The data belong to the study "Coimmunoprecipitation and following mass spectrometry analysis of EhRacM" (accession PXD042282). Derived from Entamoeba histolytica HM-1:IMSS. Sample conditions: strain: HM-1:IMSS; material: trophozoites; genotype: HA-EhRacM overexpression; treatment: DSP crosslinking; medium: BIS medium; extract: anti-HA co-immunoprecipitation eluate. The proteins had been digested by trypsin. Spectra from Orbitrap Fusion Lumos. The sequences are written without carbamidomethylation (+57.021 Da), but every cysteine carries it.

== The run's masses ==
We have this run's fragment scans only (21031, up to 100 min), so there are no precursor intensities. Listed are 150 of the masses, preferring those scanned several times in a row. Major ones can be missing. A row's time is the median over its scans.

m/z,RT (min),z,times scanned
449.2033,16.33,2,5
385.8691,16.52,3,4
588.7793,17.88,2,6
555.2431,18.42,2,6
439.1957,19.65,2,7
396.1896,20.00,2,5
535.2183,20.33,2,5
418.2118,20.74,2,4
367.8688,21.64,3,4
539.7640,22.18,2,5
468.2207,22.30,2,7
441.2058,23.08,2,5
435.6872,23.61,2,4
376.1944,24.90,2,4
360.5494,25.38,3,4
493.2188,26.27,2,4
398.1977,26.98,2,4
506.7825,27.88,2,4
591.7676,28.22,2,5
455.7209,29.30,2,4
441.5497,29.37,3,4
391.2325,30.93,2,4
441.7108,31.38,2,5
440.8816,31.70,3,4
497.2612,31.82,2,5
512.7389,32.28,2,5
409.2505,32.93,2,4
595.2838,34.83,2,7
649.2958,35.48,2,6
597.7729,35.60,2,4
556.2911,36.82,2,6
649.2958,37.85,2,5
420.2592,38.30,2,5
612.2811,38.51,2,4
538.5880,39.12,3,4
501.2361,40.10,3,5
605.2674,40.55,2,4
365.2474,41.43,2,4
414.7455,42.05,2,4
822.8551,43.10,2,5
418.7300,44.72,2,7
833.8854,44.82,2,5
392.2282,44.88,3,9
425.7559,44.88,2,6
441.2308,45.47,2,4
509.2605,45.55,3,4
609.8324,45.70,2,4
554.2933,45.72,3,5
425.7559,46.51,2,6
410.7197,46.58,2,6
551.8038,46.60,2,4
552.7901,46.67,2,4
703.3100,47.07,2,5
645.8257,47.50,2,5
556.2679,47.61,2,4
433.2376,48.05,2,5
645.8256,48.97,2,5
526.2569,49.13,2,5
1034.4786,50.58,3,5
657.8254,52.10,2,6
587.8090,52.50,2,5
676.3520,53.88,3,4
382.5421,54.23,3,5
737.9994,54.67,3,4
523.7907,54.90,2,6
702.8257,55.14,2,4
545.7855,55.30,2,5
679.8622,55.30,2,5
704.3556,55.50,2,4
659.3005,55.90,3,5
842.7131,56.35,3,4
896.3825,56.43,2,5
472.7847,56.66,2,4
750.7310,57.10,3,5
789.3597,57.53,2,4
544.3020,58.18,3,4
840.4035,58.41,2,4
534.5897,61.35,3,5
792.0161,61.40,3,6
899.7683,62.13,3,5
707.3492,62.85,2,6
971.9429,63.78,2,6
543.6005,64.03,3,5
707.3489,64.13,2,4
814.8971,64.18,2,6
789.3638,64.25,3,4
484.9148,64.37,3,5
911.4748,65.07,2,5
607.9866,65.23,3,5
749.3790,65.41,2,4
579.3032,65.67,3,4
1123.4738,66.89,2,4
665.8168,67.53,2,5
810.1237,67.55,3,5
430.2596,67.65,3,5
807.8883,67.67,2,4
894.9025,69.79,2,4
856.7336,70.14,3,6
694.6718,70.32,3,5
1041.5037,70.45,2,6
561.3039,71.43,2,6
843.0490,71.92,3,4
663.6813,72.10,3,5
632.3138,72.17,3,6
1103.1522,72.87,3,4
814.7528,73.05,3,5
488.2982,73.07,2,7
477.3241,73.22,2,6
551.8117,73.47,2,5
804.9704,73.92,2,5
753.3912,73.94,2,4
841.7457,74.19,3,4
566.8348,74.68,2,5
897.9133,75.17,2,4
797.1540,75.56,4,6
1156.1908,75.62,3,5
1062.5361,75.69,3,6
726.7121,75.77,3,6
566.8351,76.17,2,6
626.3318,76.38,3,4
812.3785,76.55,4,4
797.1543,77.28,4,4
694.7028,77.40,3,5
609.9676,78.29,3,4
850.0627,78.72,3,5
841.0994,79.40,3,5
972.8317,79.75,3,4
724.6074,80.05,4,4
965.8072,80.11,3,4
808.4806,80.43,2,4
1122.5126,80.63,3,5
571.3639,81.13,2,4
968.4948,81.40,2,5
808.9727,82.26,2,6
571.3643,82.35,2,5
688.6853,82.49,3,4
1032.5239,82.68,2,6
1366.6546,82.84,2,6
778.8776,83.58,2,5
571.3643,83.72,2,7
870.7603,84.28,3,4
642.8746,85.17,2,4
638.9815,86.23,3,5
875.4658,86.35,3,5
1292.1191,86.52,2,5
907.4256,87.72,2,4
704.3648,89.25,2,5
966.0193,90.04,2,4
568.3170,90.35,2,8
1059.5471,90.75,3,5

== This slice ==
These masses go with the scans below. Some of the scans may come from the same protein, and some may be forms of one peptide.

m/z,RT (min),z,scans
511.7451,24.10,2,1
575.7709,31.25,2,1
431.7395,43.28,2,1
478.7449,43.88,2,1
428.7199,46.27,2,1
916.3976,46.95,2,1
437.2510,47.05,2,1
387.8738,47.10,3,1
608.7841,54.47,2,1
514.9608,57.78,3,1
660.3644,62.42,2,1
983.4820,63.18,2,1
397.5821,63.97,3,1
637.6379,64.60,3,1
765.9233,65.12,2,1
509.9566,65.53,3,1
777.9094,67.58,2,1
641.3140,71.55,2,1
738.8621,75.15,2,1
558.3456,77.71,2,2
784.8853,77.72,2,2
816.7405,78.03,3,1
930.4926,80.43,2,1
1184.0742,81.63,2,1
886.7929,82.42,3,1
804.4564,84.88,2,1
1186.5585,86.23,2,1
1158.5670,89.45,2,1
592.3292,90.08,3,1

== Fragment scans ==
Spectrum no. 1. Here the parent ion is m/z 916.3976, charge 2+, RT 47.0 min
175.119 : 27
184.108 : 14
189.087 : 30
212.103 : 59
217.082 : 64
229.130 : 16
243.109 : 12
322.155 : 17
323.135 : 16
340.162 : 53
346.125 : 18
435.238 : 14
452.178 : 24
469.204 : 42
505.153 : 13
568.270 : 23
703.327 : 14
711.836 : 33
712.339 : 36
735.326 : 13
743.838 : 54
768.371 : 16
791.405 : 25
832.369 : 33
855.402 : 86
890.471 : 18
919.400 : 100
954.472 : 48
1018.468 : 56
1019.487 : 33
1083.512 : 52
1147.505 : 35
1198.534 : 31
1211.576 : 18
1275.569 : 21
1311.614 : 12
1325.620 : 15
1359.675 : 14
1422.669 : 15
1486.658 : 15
Assignment: SEEPNQEVSSM[Oxidation]YLM[Oxidation]R
Estimated confidence: 99%
Alternative assignments: n/a
Annotated peaks:
  175.119 y(1)
  184.108 PN-CO internal
  189.087 a(2)
  212.103 PN internal
  217.082 b(2)
  243.109 NQ internal
  322.155 y(2)
  340.162 PNQ internal
  346.125 b(3)
  435.238 y(3)
  469.204 EPNQ internal
  568.270 PNQEV internal
  711.836 y(12)-CH4SO++
  712.339 y(12)-CH4SO++ M+1
  735.326 y(12)-NH3++
  743.838 y(12)++
  768.371 y(6)-CH4SO
  832.369 y(6)
  855.402 y(7)-CH4SO
  919.400 y(7)
  954.472 y(8)-CH4SO
  1018.468 y(8)
  1083.512 y(9)-CH4SO
  1147.505 y(9)
  1211.576 y(10)-CH4SO
  1275.569 y(10)
  1325.620 y(11)-CH4SO
  1422.669 y(12)-CH4SO
  1486.658 y(12)

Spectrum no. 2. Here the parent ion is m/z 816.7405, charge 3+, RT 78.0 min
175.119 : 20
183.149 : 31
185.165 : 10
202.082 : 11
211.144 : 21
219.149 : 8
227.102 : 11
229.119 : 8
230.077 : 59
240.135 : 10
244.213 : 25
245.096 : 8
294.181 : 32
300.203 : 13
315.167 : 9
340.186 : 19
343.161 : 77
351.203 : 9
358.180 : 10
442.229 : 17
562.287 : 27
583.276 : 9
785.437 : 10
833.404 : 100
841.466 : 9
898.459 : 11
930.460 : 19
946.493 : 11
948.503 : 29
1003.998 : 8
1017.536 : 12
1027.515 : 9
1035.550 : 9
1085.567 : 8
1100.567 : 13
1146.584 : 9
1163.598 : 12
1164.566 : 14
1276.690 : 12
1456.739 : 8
Assignment: NDIVFPIEGGEIM[Oxidation]AIPNHYFR
Estimated confidence: 90%
Alternative assignments: n/a
Annotated peaks:
  175.119 y(1)
  183.149 PI-CO internal
  202.082 a(2)
  211.144 PI internal
  229.119 DI internal
  230.077 b(2)
  315.167 a(3)
  340.186 PIE internal
  343.161 b(3)
  442.229 b(4)
  583.276 PIEGGE internal
  833.404 y(6)
  898.459 y(16)-CH4SO++
  930.460 y(16)++
  946.493 y(7)
  1003.998 y(17)++
  1017.536 y(8)
  1100.567 y(9)-CH4SO
  1164.566 y(9)
  1456.739 y(13)-CH4SO

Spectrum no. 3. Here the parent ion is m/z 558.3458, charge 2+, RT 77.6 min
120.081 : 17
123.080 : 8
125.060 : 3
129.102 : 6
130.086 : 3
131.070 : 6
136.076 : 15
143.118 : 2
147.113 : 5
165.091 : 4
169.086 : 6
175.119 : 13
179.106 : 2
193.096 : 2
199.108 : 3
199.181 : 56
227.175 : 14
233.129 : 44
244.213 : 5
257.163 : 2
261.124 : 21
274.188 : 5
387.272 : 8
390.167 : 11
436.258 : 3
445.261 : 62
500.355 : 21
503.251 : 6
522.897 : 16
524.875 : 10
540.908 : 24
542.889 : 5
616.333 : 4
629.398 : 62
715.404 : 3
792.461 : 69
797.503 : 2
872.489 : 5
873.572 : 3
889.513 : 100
Assignment: LLPYELLVR
Estimated confidence: 99%
Alternative assignments: n/a
Annotated peaks:
  136.076 Y immonium
  175.119 y(1)
  199.181 a(2)
  227.175 b(2)
  233.129 PY-CO internal
  257.163 y(2)-NH3
  261.124 PY internal
  274.188 y(2)
  387.272 y(3)
  390.167 PYE internal
  436.258 y(7)-H2O++
  445.261 y(7)++
  500.355 y(4)
  503.251 LPYE internal
  616.333 b(5)
  629.398 y(5)
  715.404 PYELLV internal
  792.461 y(6)
  872.489 y(7)-NH3
  889.513 y(7)

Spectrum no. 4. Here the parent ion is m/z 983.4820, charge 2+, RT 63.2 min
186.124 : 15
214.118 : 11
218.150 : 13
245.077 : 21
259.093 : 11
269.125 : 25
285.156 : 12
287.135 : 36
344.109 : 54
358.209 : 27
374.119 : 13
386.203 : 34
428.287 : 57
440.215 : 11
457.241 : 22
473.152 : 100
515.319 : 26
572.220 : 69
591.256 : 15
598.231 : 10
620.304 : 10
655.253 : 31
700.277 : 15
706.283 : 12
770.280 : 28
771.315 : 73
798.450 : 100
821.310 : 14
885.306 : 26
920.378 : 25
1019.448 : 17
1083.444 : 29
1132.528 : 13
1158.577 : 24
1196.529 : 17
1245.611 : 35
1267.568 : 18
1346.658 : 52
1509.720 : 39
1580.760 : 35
Assignment: ATNVAYTSGSTDPWSPLAK
Estimated confidence: 99%
Alternative assignments: n/a
Annotated peaks:
  186.124 NV-CO internal
  214.118 NV internal
  218.150 y(2)
  269.125 b(3)-H2O
  285.156 NVA internal
  287.135 b(3)
  358.209 a(4)
  386.203 b(4)
  428.287 y(4)
  440.215 b(5)-NH3
  457.241 b(5)
  515.319 y(5)
  620.304 b(6)
  798.450 y(7)
  1158.577 y(11)
  1245.611 y(12)
  1346.658 y(13)
  1509.720 y(14)
  1580.760 y(15)

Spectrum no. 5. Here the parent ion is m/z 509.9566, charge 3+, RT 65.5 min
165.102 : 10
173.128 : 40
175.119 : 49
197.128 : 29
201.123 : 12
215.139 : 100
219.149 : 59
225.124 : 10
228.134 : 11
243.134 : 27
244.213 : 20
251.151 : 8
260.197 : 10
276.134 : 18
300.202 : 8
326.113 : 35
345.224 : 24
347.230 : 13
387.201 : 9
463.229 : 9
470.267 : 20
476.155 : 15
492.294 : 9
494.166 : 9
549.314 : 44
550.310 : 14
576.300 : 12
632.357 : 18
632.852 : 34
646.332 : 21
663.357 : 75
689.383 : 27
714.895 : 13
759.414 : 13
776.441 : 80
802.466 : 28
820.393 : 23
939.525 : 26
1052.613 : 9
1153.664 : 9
Assignment: VFQTLHLLNDSIK
Estimated confidence: 99%
Alternative assignments: n/a
Annotated peaks:
  219.149 a(2)
  260.197 y(2)
  347.230 y(3)
  470.267 y(8)++
  576.300 y(5)
  632.357 y(11)-H2O++
  632.852 y(11)-NH3++
  689.383 y(6)
  714.895 y(12)++
  802.466 y(7)
  939.525 y(8)
  1052.613 y(9)
  1153.664 y(10)

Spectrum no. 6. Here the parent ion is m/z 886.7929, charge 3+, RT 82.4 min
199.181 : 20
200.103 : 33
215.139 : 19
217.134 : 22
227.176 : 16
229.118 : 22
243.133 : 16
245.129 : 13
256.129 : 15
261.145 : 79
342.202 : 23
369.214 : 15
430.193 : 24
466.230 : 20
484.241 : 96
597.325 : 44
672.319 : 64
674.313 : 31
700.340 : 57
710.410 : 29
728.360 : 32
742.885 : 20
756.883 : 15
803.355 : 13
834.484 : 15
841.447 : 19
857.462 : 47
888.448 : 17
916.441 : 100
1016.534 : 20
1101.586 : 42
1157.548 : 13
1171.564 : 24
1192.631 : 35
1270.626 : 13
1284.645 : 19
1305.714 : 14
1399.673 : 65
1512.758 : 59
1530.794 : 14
Assignment: GAAAGEGLGNAFLSHISGVDGIYQVVR
Estimated confidence: 60%
Alternative assignments: n/a
Annotated peaks:
  200.103 b(3)
  834.484 y(7)
  1016.534 y(19)++
  1101.586 y(21)++
  1192.631 y(11)
  1305.714 y(12)
Likely interfering peptide: IEKDDAPFPSALDLIE, 2+, precursor 886.95. Ions: b(2) 243.133, y(2) 261.145, b(6) 672.319, y(8) 857.462, b(8) 916.441, b(11) 1171.564, b(12) 1284.645, b(13) 1399.673, b(14) 1512.758

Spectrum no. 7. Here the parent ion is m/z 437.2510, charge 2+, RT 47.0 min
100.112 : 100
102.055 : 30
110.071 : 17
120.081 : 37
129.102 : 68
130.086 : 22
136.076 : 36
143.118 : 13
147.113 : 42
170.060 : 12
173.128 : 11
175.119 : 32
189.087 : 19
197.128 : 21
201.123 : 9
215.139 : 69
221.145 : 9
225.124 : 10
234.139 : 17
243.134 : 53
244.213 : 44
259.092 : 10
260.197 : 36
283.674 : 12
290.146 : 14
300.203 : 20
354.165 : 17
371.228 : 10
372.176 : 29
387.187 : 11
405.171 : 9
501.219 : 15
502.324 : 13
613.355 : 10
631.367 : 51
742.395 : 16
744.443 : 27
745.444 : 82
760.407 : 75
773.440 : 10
Assignment: IEELEIK
Estimated confidence: 90%
Alternative assignments: n/a
Annotated peaks:
  102.055 E immonium
  129.102 y(1)-H2O
  130.086 y(1)-NH3
  147.113 y(1)
  215.139 a(2)
  225.124 b(2)-H2O
  243.134 b(2)
  260.197 y(2)
  354.165 b(3)-H2O
  371.228 y(3)-H2O
  372.176 b(3)
  501.219 EELE internal
  502.324 y(4)
  613.355 y(5)-H2O
  631.367 y(5)
  742.395 y(6)-H2O
  760.407 y(6)

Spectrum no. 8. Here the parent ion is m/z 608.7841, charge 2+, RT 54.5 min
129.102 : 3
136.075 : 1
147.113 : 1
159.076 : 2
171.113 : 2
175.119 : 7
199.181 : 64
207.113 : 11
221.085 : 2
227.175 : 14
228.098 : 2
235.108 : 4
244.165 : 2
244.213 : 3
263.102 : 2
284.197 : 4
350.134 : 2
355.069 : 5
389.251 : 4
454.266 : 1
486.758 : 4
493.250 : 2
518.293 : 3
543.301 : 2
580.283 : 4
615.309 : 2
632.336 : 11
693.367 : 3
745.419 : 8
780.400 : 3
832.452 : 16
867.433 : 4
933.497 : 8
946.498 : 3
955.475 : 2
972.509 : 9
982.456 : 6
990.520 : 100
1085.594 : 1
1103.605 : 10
Assignment: SFDSSISGNFR
Estimated confidence: 90%
Alternative assignments: n/a
Annotated peaks:
  175.119 y(1)
  207.113 a(2)
  235.108 b(2)
  350.134 b(3)
  493.250 y(4)
  580.283 y(5)
  693.367 y(6)
  780.400 y(7)
  867.433 y(8)
  982.456 y(9)
Likely interfering peptide: IIGTSLNETLR, 2+, precursor 608.85. Ions: b(2) 227.175, b(3) 284.197, y(3) 389.251, y(4) 518.293, y(5) 632.336, y(6) 745.419, y(7) 832.452, y(8) 933.497, y(9) 990.520, y(10) 1103.605

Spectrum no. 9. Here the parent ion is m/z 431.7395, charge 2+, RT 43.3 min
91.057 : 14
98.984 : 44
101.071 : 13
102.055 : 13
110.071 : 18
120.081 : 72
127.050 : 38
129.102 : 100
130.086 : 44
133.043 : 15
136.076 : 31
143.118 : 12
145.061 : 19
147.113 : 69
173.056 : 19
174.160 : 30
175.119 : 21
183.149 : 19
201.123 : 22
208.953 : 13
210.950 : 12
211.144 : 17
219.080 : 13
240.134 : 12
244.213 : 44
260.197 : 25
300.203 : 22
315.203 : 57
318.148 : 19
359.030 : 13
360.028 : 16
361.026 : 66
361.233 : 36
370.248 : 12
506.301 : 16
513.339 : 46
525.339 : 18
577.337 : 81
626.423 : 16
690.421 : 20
Assignment: GDIAM[Oxidation]VIK
Estimated confidence: 99%
Alternative assignments: n/a
Annotated peaks:
  129.102 y(1)-H2O
  130.086 y(1)-NH3
  145.061 a(2)
  147.113 y(1)
  173.056 b(2)
  260.197 y(2)
  318.148 AM[Oxidation]V internal
  506.301 y(4)
  513.339 y(5)-CH4SO
  577.337 y(5)
  626.423 y(6)-CH4SO
  690.421 y(6)

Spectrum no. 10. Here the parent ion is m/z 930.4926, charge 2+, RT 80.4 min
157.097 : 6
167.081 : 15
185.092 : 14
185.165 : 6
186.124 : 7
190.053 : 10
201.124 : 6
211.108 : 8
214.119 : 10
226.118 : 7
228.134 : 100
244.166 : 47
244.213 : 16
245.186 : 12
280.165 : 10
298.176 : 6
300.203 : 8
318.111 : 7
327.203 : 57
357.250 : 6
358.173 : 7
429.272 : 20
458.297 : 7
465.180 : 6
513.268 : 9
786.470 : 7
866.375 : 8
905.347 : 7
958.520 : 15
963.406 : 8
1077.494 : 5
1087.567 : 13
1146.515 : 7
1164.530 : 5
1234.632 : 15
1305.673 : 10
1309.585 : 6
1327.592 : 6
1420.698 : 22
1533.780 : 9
Assignment: INVIDAFEGDTNLTIPK
Estimated confidence: 99%
Alternative assignments: n/a
Annotated peaks:
  186.124 NV-CO internal
  211.108 b(2)-NH3
  214.119 NV internal
  228.134 b(2)
  244.166 y(2)
  327.203 b(3)
  357.250 y(3)
  458.297 y(4)
  786.470 y(7)
  958.520 y(9)
  1087.567 y(10)
  1234.632 y(11)
  1305.673 y(12)
  1420.698 y(13)
  1533.780 y(14)

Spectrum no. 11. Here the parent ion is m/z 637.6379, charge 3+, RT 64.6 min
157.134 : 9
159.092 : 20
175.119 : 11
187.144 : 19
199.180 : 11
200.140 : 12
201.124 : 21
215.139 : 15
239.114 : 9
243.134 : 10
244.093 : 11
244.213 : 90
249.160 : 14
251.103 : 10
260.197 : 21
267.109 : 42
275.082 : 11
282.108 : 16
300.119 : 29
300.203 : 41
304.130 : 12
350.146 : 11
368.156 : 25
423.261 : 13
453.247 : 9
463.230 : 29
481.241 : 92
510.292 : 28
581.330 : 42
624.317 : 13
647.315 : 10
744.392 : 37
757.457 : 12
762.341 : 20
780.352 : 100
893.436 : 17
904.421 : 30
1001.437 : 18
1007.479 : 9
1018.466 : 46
Assignment: HETLPSDINCYASYIK
Estimated confidence: 99%
Alternative assignments: n/a
Annotated peaks:
  187.144 TL-CO internal
  215.139 TL internal
  239.114 a(2)
  251.103 SY internal
  260.197 y(2)
  267.109 b(2)
  275.082 NC internal
  282.108 PSD-H2O internal
  300.119 PSD internal
  350.146 b(3)-H2O
  368.156 b(3)
  423.261 y(3)
  453.247 a(4)
  463.230 b(4)-H2O
  481.241 b(4)
  510.292 y(4)
  581.330 y(5)
  647.315 b(6)-H2O
  744.392 y(6)
  762.341 b(7)-H2O
  780.352 b(7)
  893.436 b(8)
  904.421 y(7)
  1001.437 y(8)-NH3
  1007.479 b(9)
  1018.466 y(8)

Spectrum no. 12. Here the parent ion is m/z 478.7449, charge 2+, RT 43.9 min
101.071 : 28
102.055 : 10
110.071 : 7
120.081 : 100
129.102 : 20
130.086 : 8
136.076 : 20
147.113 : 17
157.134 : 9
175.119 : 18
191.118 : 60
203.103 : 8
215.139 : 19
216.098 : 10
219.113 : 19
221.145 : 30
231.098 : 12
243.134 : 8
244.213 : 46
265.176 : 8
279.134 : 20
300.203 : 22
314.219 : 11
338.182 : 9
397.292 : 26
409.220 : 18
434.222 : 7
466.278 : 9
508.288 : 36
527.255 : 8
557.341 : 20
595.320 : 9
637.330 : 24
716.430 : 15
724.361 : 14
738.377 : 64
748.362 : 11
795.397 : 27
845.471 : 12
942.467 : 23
Assignment: AFTEVAYR
Estimated confidence: 99%
Alternative assignments: n/a
Annotated peaks:
  102.055 E immonium
  120.081 F immonium
  136.076 Y immonium
  175.119 y(1)
  191.118 a(2)
  203.103 TE-CO internal
  219.113 b(2)
  231.098 TE internal
  338.182 y(2)
  409.220 y(3)
  434.222 y(7)-H2O++
  508.288 y(4)
  637.330 y(5)
  738.377 y(6)

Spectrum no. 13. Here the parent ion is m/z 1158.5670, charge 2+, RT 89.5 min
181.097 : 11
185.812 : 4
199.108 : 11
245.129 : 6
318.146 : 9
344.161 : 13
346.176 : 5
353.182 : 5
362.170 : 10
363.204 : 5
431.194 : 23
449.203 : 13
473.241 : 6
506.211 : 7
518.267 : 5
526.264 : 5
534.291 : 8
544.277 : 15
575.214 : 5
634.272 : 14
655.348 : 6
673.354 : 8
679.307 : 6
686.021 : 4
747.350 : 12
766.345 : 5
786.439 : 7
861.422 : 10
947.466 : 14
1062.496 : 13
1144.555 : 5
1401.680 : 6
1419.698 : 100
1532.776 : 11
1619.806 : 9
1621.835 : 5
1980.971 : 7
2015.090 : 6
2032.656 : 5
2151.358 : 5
Assignment: STFPTYSIPFIDSLIQDDEK
Estimated confidence: 90%
Alternative assignments: n/a
Annotated peaks:
  181.097 PT-H2O internal
  199.108 PT internal
  245.129 FP internal
  318.146 b(3)-H2O
  344.161 PTY-H2O internal
  346.176 TFP internal
  362.170 PTY internal
  449.203 PTYS internal
  473.241 PFID internal
  506.211 y(4)
  634.272 y(5)
  673.354 PFIDSL internal
  679.307 b(6)-H2O
  747.350 y(6)
  766.345 b(7)-H2O
  947.466 y(8)
  1062.496 y(9)
  1401.680 y(12)-H2O
  1419.698 y(12)
  1532.776 y(13)
  1619.806 y(14)
  1980.971 y(17)

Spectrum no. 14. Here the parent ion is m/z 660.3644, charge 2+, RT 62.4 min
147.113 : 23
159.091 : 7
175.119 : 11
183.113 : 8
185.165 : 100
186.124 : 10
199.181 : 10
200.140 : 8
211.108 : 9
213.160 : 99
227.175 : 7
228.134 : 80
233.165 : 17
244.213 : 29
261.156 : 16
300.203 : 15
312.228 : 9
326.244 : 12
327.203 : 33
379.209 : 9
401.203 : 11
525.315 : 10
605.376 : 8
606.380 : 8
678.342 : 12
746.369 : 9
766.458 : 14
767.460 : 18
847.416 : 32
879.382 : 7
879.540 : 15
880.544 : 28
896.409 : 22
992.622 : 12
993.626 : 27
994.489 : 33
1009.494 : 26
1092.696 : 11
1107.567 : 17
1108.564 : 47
Assignment: VLIFTEENINK
Estimated confidence: 99%
Alternative assignments: n/a
Annotated peaks:
  147.113 y(1)
  185.165 a(2)
  213.160 b(2)
  261.156 y(2)
  326.244 b(3)
  746.369 y(6)
  847.416 y(7)
  994.489 y(8)
  1107.567 y(9)
Likely interfering peptide: LNVLLLQHIQK, 2+, precursor 659.91. Ions: b(2) 228.134, b(3) 327.203, y(4) 525.315, y(6) 766.458, y(7) 879.540, y(8) 992.622

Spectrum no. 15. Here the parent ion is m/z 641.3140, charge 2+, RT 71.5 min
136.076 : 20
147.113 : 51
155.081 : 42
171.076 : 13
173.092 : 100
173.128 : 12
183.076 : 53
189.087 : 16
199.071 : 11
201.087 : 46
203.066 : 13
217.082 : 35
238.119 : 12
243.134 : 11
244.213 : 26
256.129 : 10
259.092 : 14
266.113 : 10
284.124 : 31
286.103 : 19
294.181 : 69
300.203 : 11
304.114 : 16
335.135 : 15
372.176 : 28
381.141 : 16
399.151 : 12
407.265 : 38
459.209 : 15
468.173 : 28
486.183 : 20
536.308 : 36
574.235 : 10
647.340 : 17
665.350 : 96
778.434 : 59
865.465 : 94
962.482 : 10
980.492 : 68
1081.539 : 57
Assignment: EATDSIEELFK
Estimated confidence: 99%
Alternative assignments: n/a
Annotated peaks:
  147.113 y(1)
  173.092 a(2)
  183.076 b(2)-H2O
  189.087 TD-CO internal
  199.071 TD-H2O internal
  201.087 b(2)
  203.066 DS internal
  217.082 TD internal
  243.134 IE internal
  259.092 EE internal
  284.124 b(3)-H2O
  286.103 TDS-H2O internal
  294.181 y(2)
  304.114 TDS internal
  372.176 IEE internal
  399.151 b(4)-H2O
  407.265 y(3)
  459.209 SIEE internal
  486.183 b(5)-H2O
  536.308 y(4)
  647.340 y(5)-H2O
  665.350 y(5)
  778.434 y(6)
  865.465 y(7)
  962.482 y(8)-H2O
  980.492 y(8)
  1081.539 y(9)

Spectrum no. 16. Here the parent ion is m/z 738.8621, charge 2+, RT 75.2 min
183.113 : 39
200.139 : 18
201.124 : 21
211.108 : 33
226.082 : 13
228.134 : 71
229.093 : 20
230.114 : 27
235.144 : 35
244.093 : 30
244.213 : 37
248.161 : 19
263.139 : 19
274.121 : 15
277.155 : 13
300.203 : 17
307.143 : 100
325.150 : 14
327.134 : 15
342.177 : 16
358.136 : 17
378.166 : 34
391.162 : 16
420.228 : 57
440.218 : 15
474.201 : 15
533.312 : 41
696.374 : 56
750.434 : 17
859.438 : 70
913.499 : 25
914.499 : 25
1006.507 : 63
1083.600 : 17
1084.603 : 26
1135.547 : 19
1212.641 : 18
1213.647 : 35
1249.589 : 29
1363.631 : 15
Assignment: LNNEFYYLLCK
Estimated confidence: 99%
Alternative assignments: n/a
Annotated peaks:
  200.139 a(2)
  211.108 b(2)-NH3
  226.082 NE-H2O internal
  228.134 b(2)
  229.093 NN internal
  244.093 NE internal
  274.121 LC internal
  277.155 YL internal
  307.143 y(2)
  325.150 b(3)-NH3
  327.134 YY internal
  342.177 b(3)
  358.136 NNE internal
  391.162 NEF internal
  420.228 y(3)
  440.218 YYL internal
  474.201 FYY internal
  533.312 y(4)
  696.374 y(5)
  859.438 y(6)
  1006.507 y(7)
  1135.547 y(8)
  1249.589 y(9)
  1363.631 y(10)

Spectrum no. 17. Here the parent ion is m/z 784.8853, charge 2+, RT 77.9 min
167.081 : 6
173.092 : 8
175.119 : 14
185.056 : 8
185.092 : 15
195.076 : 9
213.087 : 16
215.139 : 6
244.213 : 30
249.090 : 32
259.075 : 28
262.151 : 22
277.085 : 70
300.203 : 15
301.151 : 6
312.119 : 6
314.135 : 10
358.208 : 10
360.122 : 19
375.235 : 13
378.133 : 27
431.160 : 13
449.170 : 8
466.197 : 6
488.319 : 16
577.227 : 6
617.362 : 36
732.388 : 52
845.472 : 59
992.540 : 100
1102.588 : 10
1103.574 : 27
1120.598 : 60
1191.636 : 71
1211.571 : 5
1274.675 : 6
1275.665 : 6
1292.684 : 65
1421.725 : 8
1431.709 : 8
Assignment: M[Oxidation]ETAQFIDELISR
Estimated confidence: 99%
Alternative assignments: n/a
Annotated peaks:
  173.092 TA internal
  175.119 y(1)
  213.087 b(2)-CH4SO
  249.090 a(2)
  259.075 b(2)-H2O
  262.151 y(2)
  277.085 b(2)
  301.151 TAQ internal
  314.135 b(3)-CH4SO
  358.208 y(3)-NH3
  360.122 b(3)-H2O
  375.235 y(3)
  378.133 b(3)
  431.160 b(4)-H2O
  449.170 b(4)
  488.319 y(4)
  577.227 b(5)
  617.362 y(5)
  732.388 y(6)
  845.472 y(7)
  992.540 y(8)
  1102.588 y(9)-H2O
  1103.574 y(9)-NH3
  1120.598 y(9)
  1191.636 y(10)
  1274.675 y(11)-H2O
  1275.665 y(11)-NH3
  1292.684 y(11)
  1421.725 y(12)

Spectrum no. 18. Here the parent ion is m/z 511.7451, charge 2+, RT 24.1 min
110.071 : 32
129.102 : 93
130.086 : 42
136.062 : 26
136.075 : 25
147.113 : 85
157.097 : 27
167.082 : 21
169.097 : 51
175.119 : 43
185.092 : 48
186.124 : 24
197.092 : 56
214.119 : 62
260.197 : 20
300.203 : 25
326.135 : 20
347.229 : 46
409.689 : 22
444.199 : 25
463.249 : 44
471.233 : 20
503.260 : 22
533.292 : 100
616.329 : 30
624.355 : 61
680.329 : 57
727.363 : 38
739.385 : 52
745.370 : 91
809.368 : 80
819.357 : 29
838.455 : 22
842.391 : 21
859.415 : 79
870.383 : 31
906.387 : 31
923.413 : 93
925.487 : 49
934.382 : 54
Assignment: VNEM[Oxidation]GESLK
Estimated confidence: 99%
Alternative assignments: n/a
Annotated peaks:
  129.102 y(1)-H2O
  130.086 y(1)-NH3
  147.113 y(1)
  186.124 a(2)
  197.092 b(2)-NH3
  214.119 b(2)
  260.197 y(2)
  326.135 b(3)-NH3
  347.229 y(3)
  533.292 y(5)
  616.329 y(6)-CH4SO
  680.329 y(6)
  745.370 y(7)-CH4SO
  809.368 y(7)
  859.415 y(8)-CH4SO
  906.387 y(8)-NH3
  923.413 y(8)

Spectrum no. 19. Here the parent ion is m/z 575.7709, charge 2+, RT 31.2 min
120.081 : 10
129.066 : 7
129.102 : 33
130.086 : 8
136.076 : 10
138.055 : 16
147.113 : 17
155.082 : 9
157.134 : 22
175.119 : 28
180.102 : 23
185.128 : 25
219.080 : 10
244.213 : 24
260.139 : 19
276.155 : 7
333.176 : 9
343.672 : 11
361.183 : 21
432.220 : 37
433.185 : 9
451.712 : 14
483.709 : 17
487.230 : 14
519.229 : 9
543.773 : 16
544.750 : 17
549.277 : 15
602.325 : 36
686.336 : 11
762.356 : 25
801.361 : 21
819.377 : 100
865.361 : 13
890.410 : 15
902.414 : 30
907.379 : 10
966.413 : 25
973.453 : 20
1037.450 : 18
Assignment: IAM[Oxidation]GCGIAGER
Estimated confidence: 99%
Alternative assignments: n/a
Annotated peaks:
  129.066 AG internal
  157.134 a(2)
  175.119 y(1)
  185.128 b(2)
  219.080 AM[Oxidation] internal
  361.183 y(3)
  432.220 y(4)
  451.712 y(9)-CH4SO++
  483.709 y(9)++
  487.230 y(10)-CH4SO++
  519.229 y(10)++
  543.773 p-CH4SO++
  602.325 y(6)
  762.356 y(7)
  801.361 y(8)-H2O
  819.377 y(8)
  902.414 y(9)-CH4SO
  966.413 y(9)
  973.453 y(10)-CH4SO
  1037.450 y(10)

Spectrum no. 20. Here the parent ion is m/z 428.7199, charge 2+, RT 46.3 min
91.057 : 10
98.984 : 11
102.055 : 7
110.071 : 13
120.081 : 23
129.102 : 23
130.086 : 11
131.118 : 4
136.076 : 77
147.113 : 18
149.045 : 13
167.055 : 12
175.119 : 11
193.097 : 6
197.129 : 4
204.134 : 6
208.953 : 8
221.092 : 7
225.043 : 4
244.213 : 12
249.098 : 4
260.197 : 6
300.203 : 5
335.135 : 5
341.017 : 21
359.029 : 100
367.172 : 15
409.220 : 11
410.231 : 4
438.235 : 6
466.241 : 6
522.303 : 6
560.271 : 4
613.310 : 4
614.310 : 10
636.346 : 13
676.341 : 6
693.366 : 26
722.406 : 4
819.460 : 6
Assignment: YGNISFR
Estimated confidence: 99%
Alternative assignments: n/a
Annotated peaks:
  120.081 F immonium
  136.076 Y immonium
  175.119 y(1)
  193.097 a(2)
  221.092 b(2)
  335.135 b(3)
  409.220 y(3)
  522.303 y(4)
  636.346 y(5)
  676.341 y(6)-NH3
  693.366 y(6)
Likely interfering peptide: TQHVPGYEIIK, 3+, precursor 428.90. Ions: y(1) 147.113, y(2) 260.197, b(3) 367.172, b(4) 466.241, y(6) 722.406, y(7) 819.460

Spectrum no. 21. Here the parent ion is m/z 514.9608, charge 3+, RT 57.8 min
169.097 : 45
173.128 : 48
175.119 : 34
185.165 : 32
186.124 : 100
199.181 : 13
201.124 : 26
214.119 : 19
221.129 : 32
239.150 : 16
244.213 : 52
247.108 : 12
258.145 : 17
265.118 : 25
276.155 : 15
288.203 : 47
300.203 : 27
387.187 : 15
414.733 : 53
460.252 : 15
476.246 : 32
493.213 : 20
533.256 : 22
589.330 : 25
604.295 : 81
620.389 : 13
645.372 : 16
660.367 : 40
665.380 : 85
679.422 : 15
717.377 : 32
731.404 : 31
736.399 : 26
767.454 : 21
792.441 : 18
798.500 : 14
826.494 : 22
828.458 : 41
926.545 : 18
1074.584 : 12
Assignment: NVVRPLFLAEQEK
Estimated confidence: 99%
Alternative assignments: n/a
Annotated peaks:
  186.124 a(2)
  214.119 b(2)
  258.145 y(2)-H2O
  276.155 y(2)
  387.187 y(3)-NH3
  533.256 y(4)
  604.295 y(5)
  665.380 y(11)++
  679.422 b(6)
  717.377 y(6)
  798.500 a(7)
  826.494 b(7)
  1074.584 y(9)
Likely interfering peptide: SLPASIGDLR, 2+, precursor 514.79. Ions: y(1) 175.119, b(2) 201.124, y(2) 288.203, y(4) 460.252, y(6) 660.367, y(7) 731.404, y(8) 828.458

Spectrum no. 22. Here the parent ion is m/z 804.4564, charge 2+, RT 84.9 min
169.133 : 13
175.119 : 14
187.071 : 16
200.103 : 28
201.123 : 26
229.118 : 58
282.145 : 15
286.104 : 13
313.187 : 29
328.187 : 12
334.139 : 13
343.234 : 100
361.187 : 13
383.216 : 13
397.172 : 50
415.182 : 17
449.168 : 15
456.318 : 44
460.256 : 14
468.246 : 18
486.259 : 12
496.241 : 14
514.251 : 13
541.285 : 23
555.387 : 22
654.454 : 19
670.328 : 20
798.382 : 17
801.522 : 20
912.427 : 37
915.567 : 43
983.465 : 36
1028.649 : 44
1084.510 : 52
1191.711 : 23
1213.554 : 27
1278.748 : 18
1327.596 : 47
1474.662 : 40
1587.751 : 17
Assignment: IDTSYLNFVVLPVK
Estimated confidence: 99%
Alternative assignments: n/a
Annotated peaks:
  201.123 a(2)
  229.118 b(2)
  343.234 y(3)
  361.187 NFV internal
  456.318 y(4)
  460.256 NFVV internal
  555.387 y(5)
  654.454 y(6)
  801.522 y(7)
  915.567 y(8)
  1028.649 y(9)
  1191.711 y(10)
  1278.748 y(11)
Likely interfering peptide: EGLDVIAQLFNETANQEGTHAR, 3+, precursor 805.06. Ions: y(1) 175.119, b(2) 187.071, y(3) 383.216, b(4) 415.182, b(5) 514.251, y(5) 541.285, y(6) 670.328, y(7) 798.382, y(8) 912.427, y(9) 983.465, y(10) 1084.510, y(11) 1213.554, y(12) 1327.596, y(13) 1474.662, y(14) 1587.751

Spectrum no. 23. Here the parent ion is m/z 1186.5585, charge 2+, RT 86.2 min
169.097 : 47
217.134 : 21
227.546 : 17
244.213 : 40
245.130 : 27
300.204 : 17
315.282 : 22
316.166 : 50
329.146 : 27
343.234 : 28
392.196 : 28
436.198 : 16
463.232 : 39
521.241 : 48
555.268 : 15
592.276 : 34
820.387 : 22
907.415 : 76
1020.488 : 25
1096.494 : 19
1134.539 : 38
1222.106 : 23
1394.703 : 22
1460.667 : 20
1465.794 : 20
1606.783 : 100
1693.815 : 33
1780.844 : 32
Assignment: APFFESSPDLFNISAAESWEK
Estimated confidence: 99%
Alternative assignments: n/a
Annotated peaks:
  169.097 b(2)
  217.134 PF-CO internal
  245.130 PF internal
  316.166 b(3)
  392.196 PFF internal
  463.232 b(4)
  521.241 PFFE internal
  592.276 b(5)
  820.387 y(7)
  907.415 y(8)
  1020.488 y(9)
  1134.539 y(10)
  1394.703 y(12)
  1606.783 y(14)
  1693.815 y(15)
  1780.844 y(16)

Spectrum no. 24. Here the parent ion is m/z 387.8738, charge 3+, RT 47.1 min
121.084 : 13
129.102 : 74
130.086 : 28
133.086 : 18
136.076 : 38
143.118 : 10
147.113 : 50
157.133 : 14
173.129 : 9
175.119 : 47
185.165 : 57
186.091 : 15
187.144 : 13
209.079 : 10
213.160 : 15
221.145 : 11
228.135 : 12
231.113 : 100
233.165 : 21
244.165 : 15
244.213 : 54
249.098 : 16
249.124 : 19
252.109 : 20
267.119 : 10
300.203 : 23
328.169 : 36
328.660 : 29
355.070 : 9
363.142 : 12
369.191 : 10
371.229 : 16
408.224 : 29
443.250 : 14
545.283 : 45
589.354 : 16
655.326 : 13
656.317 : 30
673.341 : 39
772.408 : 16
Assignment: EFLVQHNFK
Estimated confidence: 99%
Alternative assignments: n/a
Annotated peaks:
  129.102 y(1)-H2O
  130.086 y(1)-NH3
  147.113 y(1)
  249.124 a(2)
  328.660 y(5)-NH3++
  408.224 y(3)
  443.250 y(7)++
  545.283 y(4)
  656.317 y(5)-NH3
  673.341 y(5)
  772.408 y(6)

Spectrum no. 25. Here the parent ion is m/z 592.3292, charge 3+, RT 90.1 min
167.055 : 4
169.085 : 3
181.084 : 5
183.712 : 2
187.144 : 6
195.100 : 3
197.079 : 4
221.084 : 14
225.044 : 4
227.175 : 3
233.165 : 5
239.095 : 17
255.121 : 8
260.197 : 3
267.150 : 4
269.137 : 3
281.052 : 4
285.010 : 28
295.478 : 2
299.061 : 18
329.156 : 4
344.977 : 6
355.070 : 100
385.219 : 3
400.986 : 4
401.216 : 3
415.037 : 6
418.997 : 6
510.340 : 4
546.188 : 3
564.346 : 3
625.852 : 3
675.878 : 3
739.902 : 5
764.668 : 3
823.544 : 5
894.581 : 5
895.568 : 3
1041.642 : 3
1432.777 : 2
Assignment: ITQEDFFASLIHLIK
Estimated confidence: 90%
Alternative assignments: n/a
Annotated peaks:
  187.144 y(3)++
  260.197 y(2)
  510.340 y(4)
  823.544 y(7)
  894.581 y(8)
  1041.642 y(9)
  1432.777 y(12)

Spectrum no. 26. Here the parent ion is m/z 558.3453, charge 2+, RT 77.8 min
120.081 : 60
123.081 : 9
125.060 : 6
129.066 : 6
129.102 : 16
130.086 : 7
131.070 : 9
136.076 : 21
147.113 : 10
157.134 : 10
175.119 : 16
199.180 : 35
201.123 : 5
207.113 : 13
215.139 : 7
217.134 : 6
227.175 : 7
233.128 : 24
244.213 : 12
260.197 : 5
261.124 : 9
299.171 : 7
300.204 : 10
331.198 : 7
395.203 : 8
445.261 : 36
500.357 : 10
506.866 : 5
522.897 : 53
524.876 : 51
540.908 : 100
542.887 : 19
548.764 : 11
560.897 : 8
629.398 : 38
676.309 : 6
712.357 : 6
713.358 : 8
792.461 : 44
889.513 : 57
Same precursor as scan 3 and at about the same time. Shared peaks include that scan's b(2), y(1), y(4), y(5), y(6), y(7) and y(7)++.
Assignment: LLPYELLVR
Estimated confidence: 99%
Alternative assignments: n/a
Annotated peaks:
  136.076 Y immonium
  175.119 y(1)
  199.180 a(2)
  227.175 b(2)
  445.261 y(7)++
  500.357 y(4)
  629.398 y(5)
  792.461 y(6)
  889.513 y(7)

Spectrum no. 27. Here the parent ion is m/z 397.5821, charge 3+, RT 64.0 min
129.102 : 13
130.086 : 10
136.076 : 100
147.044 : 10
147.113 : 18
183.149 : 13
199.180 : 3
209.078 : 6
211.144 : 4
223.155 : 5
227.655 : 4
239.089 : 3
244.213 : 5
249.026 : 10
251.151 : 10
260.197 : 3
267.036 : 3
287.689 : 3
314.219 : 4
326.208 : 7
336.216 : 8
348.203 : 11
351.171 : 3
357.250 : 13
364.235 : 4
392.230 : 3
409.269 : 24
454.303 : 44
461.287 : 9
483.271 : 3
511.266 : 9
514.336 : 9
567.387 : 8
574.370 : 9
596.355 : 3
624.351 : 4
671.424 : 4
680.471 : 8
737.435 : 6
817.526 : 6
Assignment: YPLHILPPLK
Estimated confidence: 99%
Alternative assignments: n/a
Annotated peaks:
  129.102 y(1)-H2O
  130.086 y(1)-NH3
  136.076 Y immonium
  147.113 y(1)
  183.149 PL-CO internal
  211.144 PL internal
  223.155 LH-CO internal
  227.655 y(4)++
  251.151 LH internal
  260.197 y(2)
  348.203 PLH internal
  357.250 y(3)
  364.235 LHI internal
  409.269 y(7)++
  454.303 y(4)
  461.287 PLHI internal
  483.271 a(4)
  511.266 b(4)
  514.336 y(9)++
  567.387 y(5)
  574.370 PLHIL internal
  596.355 a(5)
  624.351 b(5)
  671.424 PLHILP internal
  680.471 y(6)
  737.435 b(6)
  817.526 y(7)

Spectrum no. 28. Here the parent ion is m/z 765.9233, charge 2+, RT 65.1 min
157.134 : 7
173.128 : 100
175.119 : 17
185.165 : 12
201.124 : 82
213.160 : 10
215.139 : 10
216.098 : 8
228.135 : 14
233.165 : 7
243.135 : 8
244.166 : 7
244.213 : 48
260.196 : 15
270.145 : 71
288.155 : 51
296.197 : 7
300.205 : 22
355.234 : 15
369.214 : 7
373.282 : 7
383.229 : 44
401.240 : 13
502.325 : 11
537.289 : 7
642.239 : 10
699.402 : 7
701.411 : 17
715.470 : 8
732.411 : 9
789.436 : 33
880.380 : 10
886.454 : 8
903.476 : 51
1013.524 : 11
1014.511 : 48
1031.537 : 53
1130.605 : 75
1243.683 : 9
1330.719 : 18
Assignment: SLSIVQNGTEELIK
Estimated confidence: 99%
Alternative assignments: n/a
Annotated peaks:
  173.128 a(2)
  185.165 IV-CO internal
  201.124 b(2)
  213.160 IV internal
  215.139 EL-CO internal
  228.135 VQ internal
  243.135 EL internal
  260.196 y(2)
  270.145 b(3)-H2O
  288.155 b(3)
  373.282 y(3)
  383.229 b(4)-H2O
  401.240 b(4)
  502.325 y(4)
  732.411 y(6)
  789.436 y(7)
  886.454 y(8)-NH3
  903.476 y(8)
  1013.524 y(9)-H2O
  1014.511 y(9)-NH3
  1031.537 y(9)
  1130.605 y(10)
  1243.683 y(11)
  1330.719 y(12)

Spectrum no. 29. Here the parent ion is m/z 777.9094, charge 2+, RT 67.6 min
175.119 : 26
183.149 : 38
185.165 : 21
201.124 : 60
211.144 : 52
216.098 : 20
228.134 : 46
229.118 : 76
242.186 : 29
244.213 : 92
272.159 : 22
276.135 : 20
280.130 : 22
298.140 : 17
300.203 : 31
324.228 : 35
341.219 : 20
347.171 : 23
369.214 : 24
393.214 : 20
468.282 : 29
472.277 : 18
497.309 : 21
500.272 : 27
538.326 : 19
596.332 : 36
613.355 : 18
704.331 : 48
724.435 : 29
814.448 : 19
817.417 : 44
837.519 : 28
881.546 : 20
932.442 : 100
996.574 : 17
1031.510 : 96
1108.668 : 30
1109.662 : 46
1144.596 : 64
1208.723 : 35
Assignment: EAPLLVDLGGEGTQR
Estimated confidence: 99%
Alternative assignments: n/a
Annotated peaks:
  175.119 y(1)
  228.134 LGG internal
  280.130 b(3)-H2O
  298.140 b(3)
  324.228 PLL internal
  393.214 b(4)-H2O
  538.326 PLLVD internal
  704.331 y(7)
  817.417 y(8)
  932.442 y(9)
  1031.510 y(10)
  1144.596 y(11)

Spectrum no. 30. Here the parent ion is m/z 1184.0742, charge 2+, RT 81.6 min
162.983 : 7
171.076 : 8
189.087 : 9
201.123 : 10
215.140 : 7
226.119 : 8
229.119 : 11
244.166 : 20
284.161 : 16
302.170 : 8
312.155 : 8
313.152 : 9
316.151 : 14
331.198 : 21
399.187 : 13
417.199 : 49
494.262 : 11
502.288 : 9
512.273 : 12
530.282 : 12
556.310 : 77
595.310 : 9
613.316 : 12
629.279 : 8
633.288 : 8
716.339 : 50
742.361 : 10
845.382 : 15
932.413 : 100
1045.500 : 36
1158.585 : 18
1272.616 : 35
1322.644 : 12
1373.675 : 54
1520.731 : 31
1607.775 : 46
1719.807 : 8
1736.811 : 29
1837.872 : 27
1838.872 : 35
Assignment: TSLDLTESFTNLISECPQSPK
Estimated confidence: 99%
Alternative assignments: n/a
Annotated peaks:
  171.076 b(2)-H2O
  189.087 b(2)
  201.123 SL internal
  215.140 LT internal
  226.119 PQ internal
  229.119 LD internal
  244.166 y(2)
  284.161 b(3)-H2O
  302.170 b(3)
  313.152 PQS internal
  316.151 SLD internal
  331.198 y(3)
  399.187 b(4)-H2O
  417.199 b(4)
  502.288 a(5)
  512.273 b(5)-H2O
  530.282 b(5)
  556.310 y(5)
  613.316 b(6)-H2O
  716.339 y(6)
  742.361 b(7)-H2O
  845.382 y(7)
  932.413 y(8)
  1045.500 y(9)
  1158.585 y(10)
  1272.616 y(11)
  1322.644 b(12)
  1373.675 y(12)
  1520.731 y(13)
  1607.775 y(14)
  1736.811 y(15)
  1837.872 y(16)
  1838.872 y(16) M+1

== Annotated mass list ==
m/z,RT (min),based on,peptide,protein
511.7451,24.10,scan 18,VNEM[Oxidation]GESLK,TLDc domain-containing protein (C4M9M1)
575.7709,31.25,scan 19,IAM[Oxidation]GCGIAGER,TLDc domain-containing protein (C4M9M1)
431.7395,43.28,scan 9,GDIAM[Oxidation]VIK,Uncharacterized protein (C4M400)
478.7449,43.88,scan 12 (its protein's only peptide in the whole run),AFTEVAYR,Tetraspanin family protein (C4M9D7) (rests on one peptide)
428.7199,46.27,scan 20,YGNISFR,Serine/threonine-protein phosphatase 2A activator (C4M878)
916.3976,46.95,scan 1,SEEPNQEVSSM[Oxidation]YLM[Oxidation]R,Uncharacterized protein (C4M400)
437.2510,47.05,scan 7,IEELEIK,Uncharacterized protein (C4LY09)
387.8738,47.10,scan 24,EFLVQHNFK,"Beta-1,4-mannosyltransferase (C4M4V9)"
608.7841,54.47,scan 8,SFDSSISGNFR,TLDc domain-containing protein (C4M9M1)
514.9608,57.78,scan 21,NVVRPLFLAEQEK,"Beta-1,4-mannosyltransferase (C4M4V9)"
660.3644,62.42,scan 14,VLIFTEENINK,Uncharacterized protein (C4M400)
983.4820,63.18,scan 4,ATNVAYTSGSTDPWSPLAK,Serine carboxypeptidase (S28) family protein (C4M2I4)
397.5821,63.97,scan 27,YPLHILPPLK,"Beta-1,4-mannosyltransferase (C4M4V9)"
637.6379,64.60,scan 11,HETLPSDINCYASYIK,Serine carboxypeptidase (S28) family protein (C4M2I4)
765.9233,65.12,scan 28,SLSIVQNGTEELIK,TLDc domain-containing protein (C4M9M1)
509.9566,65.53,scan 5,VFQTLHLLNDSIK,Serine/threonine-protein phosphatase 2A activator (C4M878)
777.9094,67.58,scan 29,EAPLLVDLGGEGTQR,Serine carboxypeptidase (S28) family protein (C4M2I4)
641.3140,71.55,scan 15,EATDSIEELFK,Serine carboxypeptidase (S28) family protein (C4M2I4)
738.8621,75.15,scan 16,LNNEFYYLLCK,Serine carboxypeptidase (S28) family protein (C4M2I4)
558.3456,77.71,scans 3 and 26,LLPYELLVR,Serine/threonine-protein phosphatase 2A activator (C4M878)
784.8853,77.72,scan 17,M[Oxidation]ETAQFIDELISR,Serine carboxypeptidase (S28) family protein (C4M2I4)
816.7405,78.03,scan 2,NDIVFPIEGGEIM[Oxidation]AIPNHYFR,Uncharacterized protein (C4M400)
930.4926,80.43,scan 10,INVIDAFEGDTNLTIPK,Uncharacterized protein (C4M400)
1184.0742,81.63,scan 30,TSLDLTESFTNLISECPQSPK,Uncharacterized protein (C4M400)
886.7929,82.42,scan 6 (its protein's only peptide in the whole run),GAAAGEGLGNAFLSHISGVDGIYQVVR (uncertain),"Obg-like ATPase 1 (C4LSZ7), if the peptide is right (rests on one peptide)"
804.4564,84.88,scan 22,IDTSYLNFVVLPVK,Uncharacterized protein (C4M400)
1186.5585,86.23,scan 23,APFFESSPDLFNISAAESWEK,Serine/threonine-protein phosphatase 2A activator (C4M878)
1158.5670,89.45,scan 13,STFPTYSIPFIDSLIQDDEK,"Beta-1,4-mannosyltransferase (C4M4V9)"
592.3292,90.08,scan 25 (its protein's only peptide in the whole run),ITQEDFFASLIHLIK,Ras-GEF domain-containing protein (C4M2X5) (rests on one peptide)

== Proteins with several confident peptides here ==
- Scans 1, 2, 9, 10, 14, 22 and 30: 7 peptides of Uncharacterized protein (EHI_194850, C4M400). These scans cover residues 43-63, 101-108, 112-128, 253-266, 280-290, 336-350 and 409-429 of its 534 residues.
- Scans 3, 5, 20, 23 and 26: 4 peptides of Serine/threonine-protein phosphatase 2A activator (EHI_098850, C4M878). These scans cover residues 31-43, 85-91, 252-272 and 300-308 of its 324 residues.
- Scans 4, 11, 15, 16, 17 and 29: 6 peptides of Serine carboxypeptidase (S28) family protein (EHI_054530, C4M2I4). These scans cover residues 63-77, 209-219, 355-365, 393-427 and 451-463 of its 466 residues.
- Scans 8, 18, 19 and 28: 4 peptides of TLDc domain-containing protein (EHI_112820, C4M9M1). These scans cover residues 18-40, 76-86 and 225-235 of its 260 residues.
- Scans 13, 21, 24 and 27: 4 peptides of Beta-1,4-mannosyltransferase (EHI_028950, C4M4V9). These scans cover residues 53-62, 177-185, 216-235 and 412-424 of its 427 residues.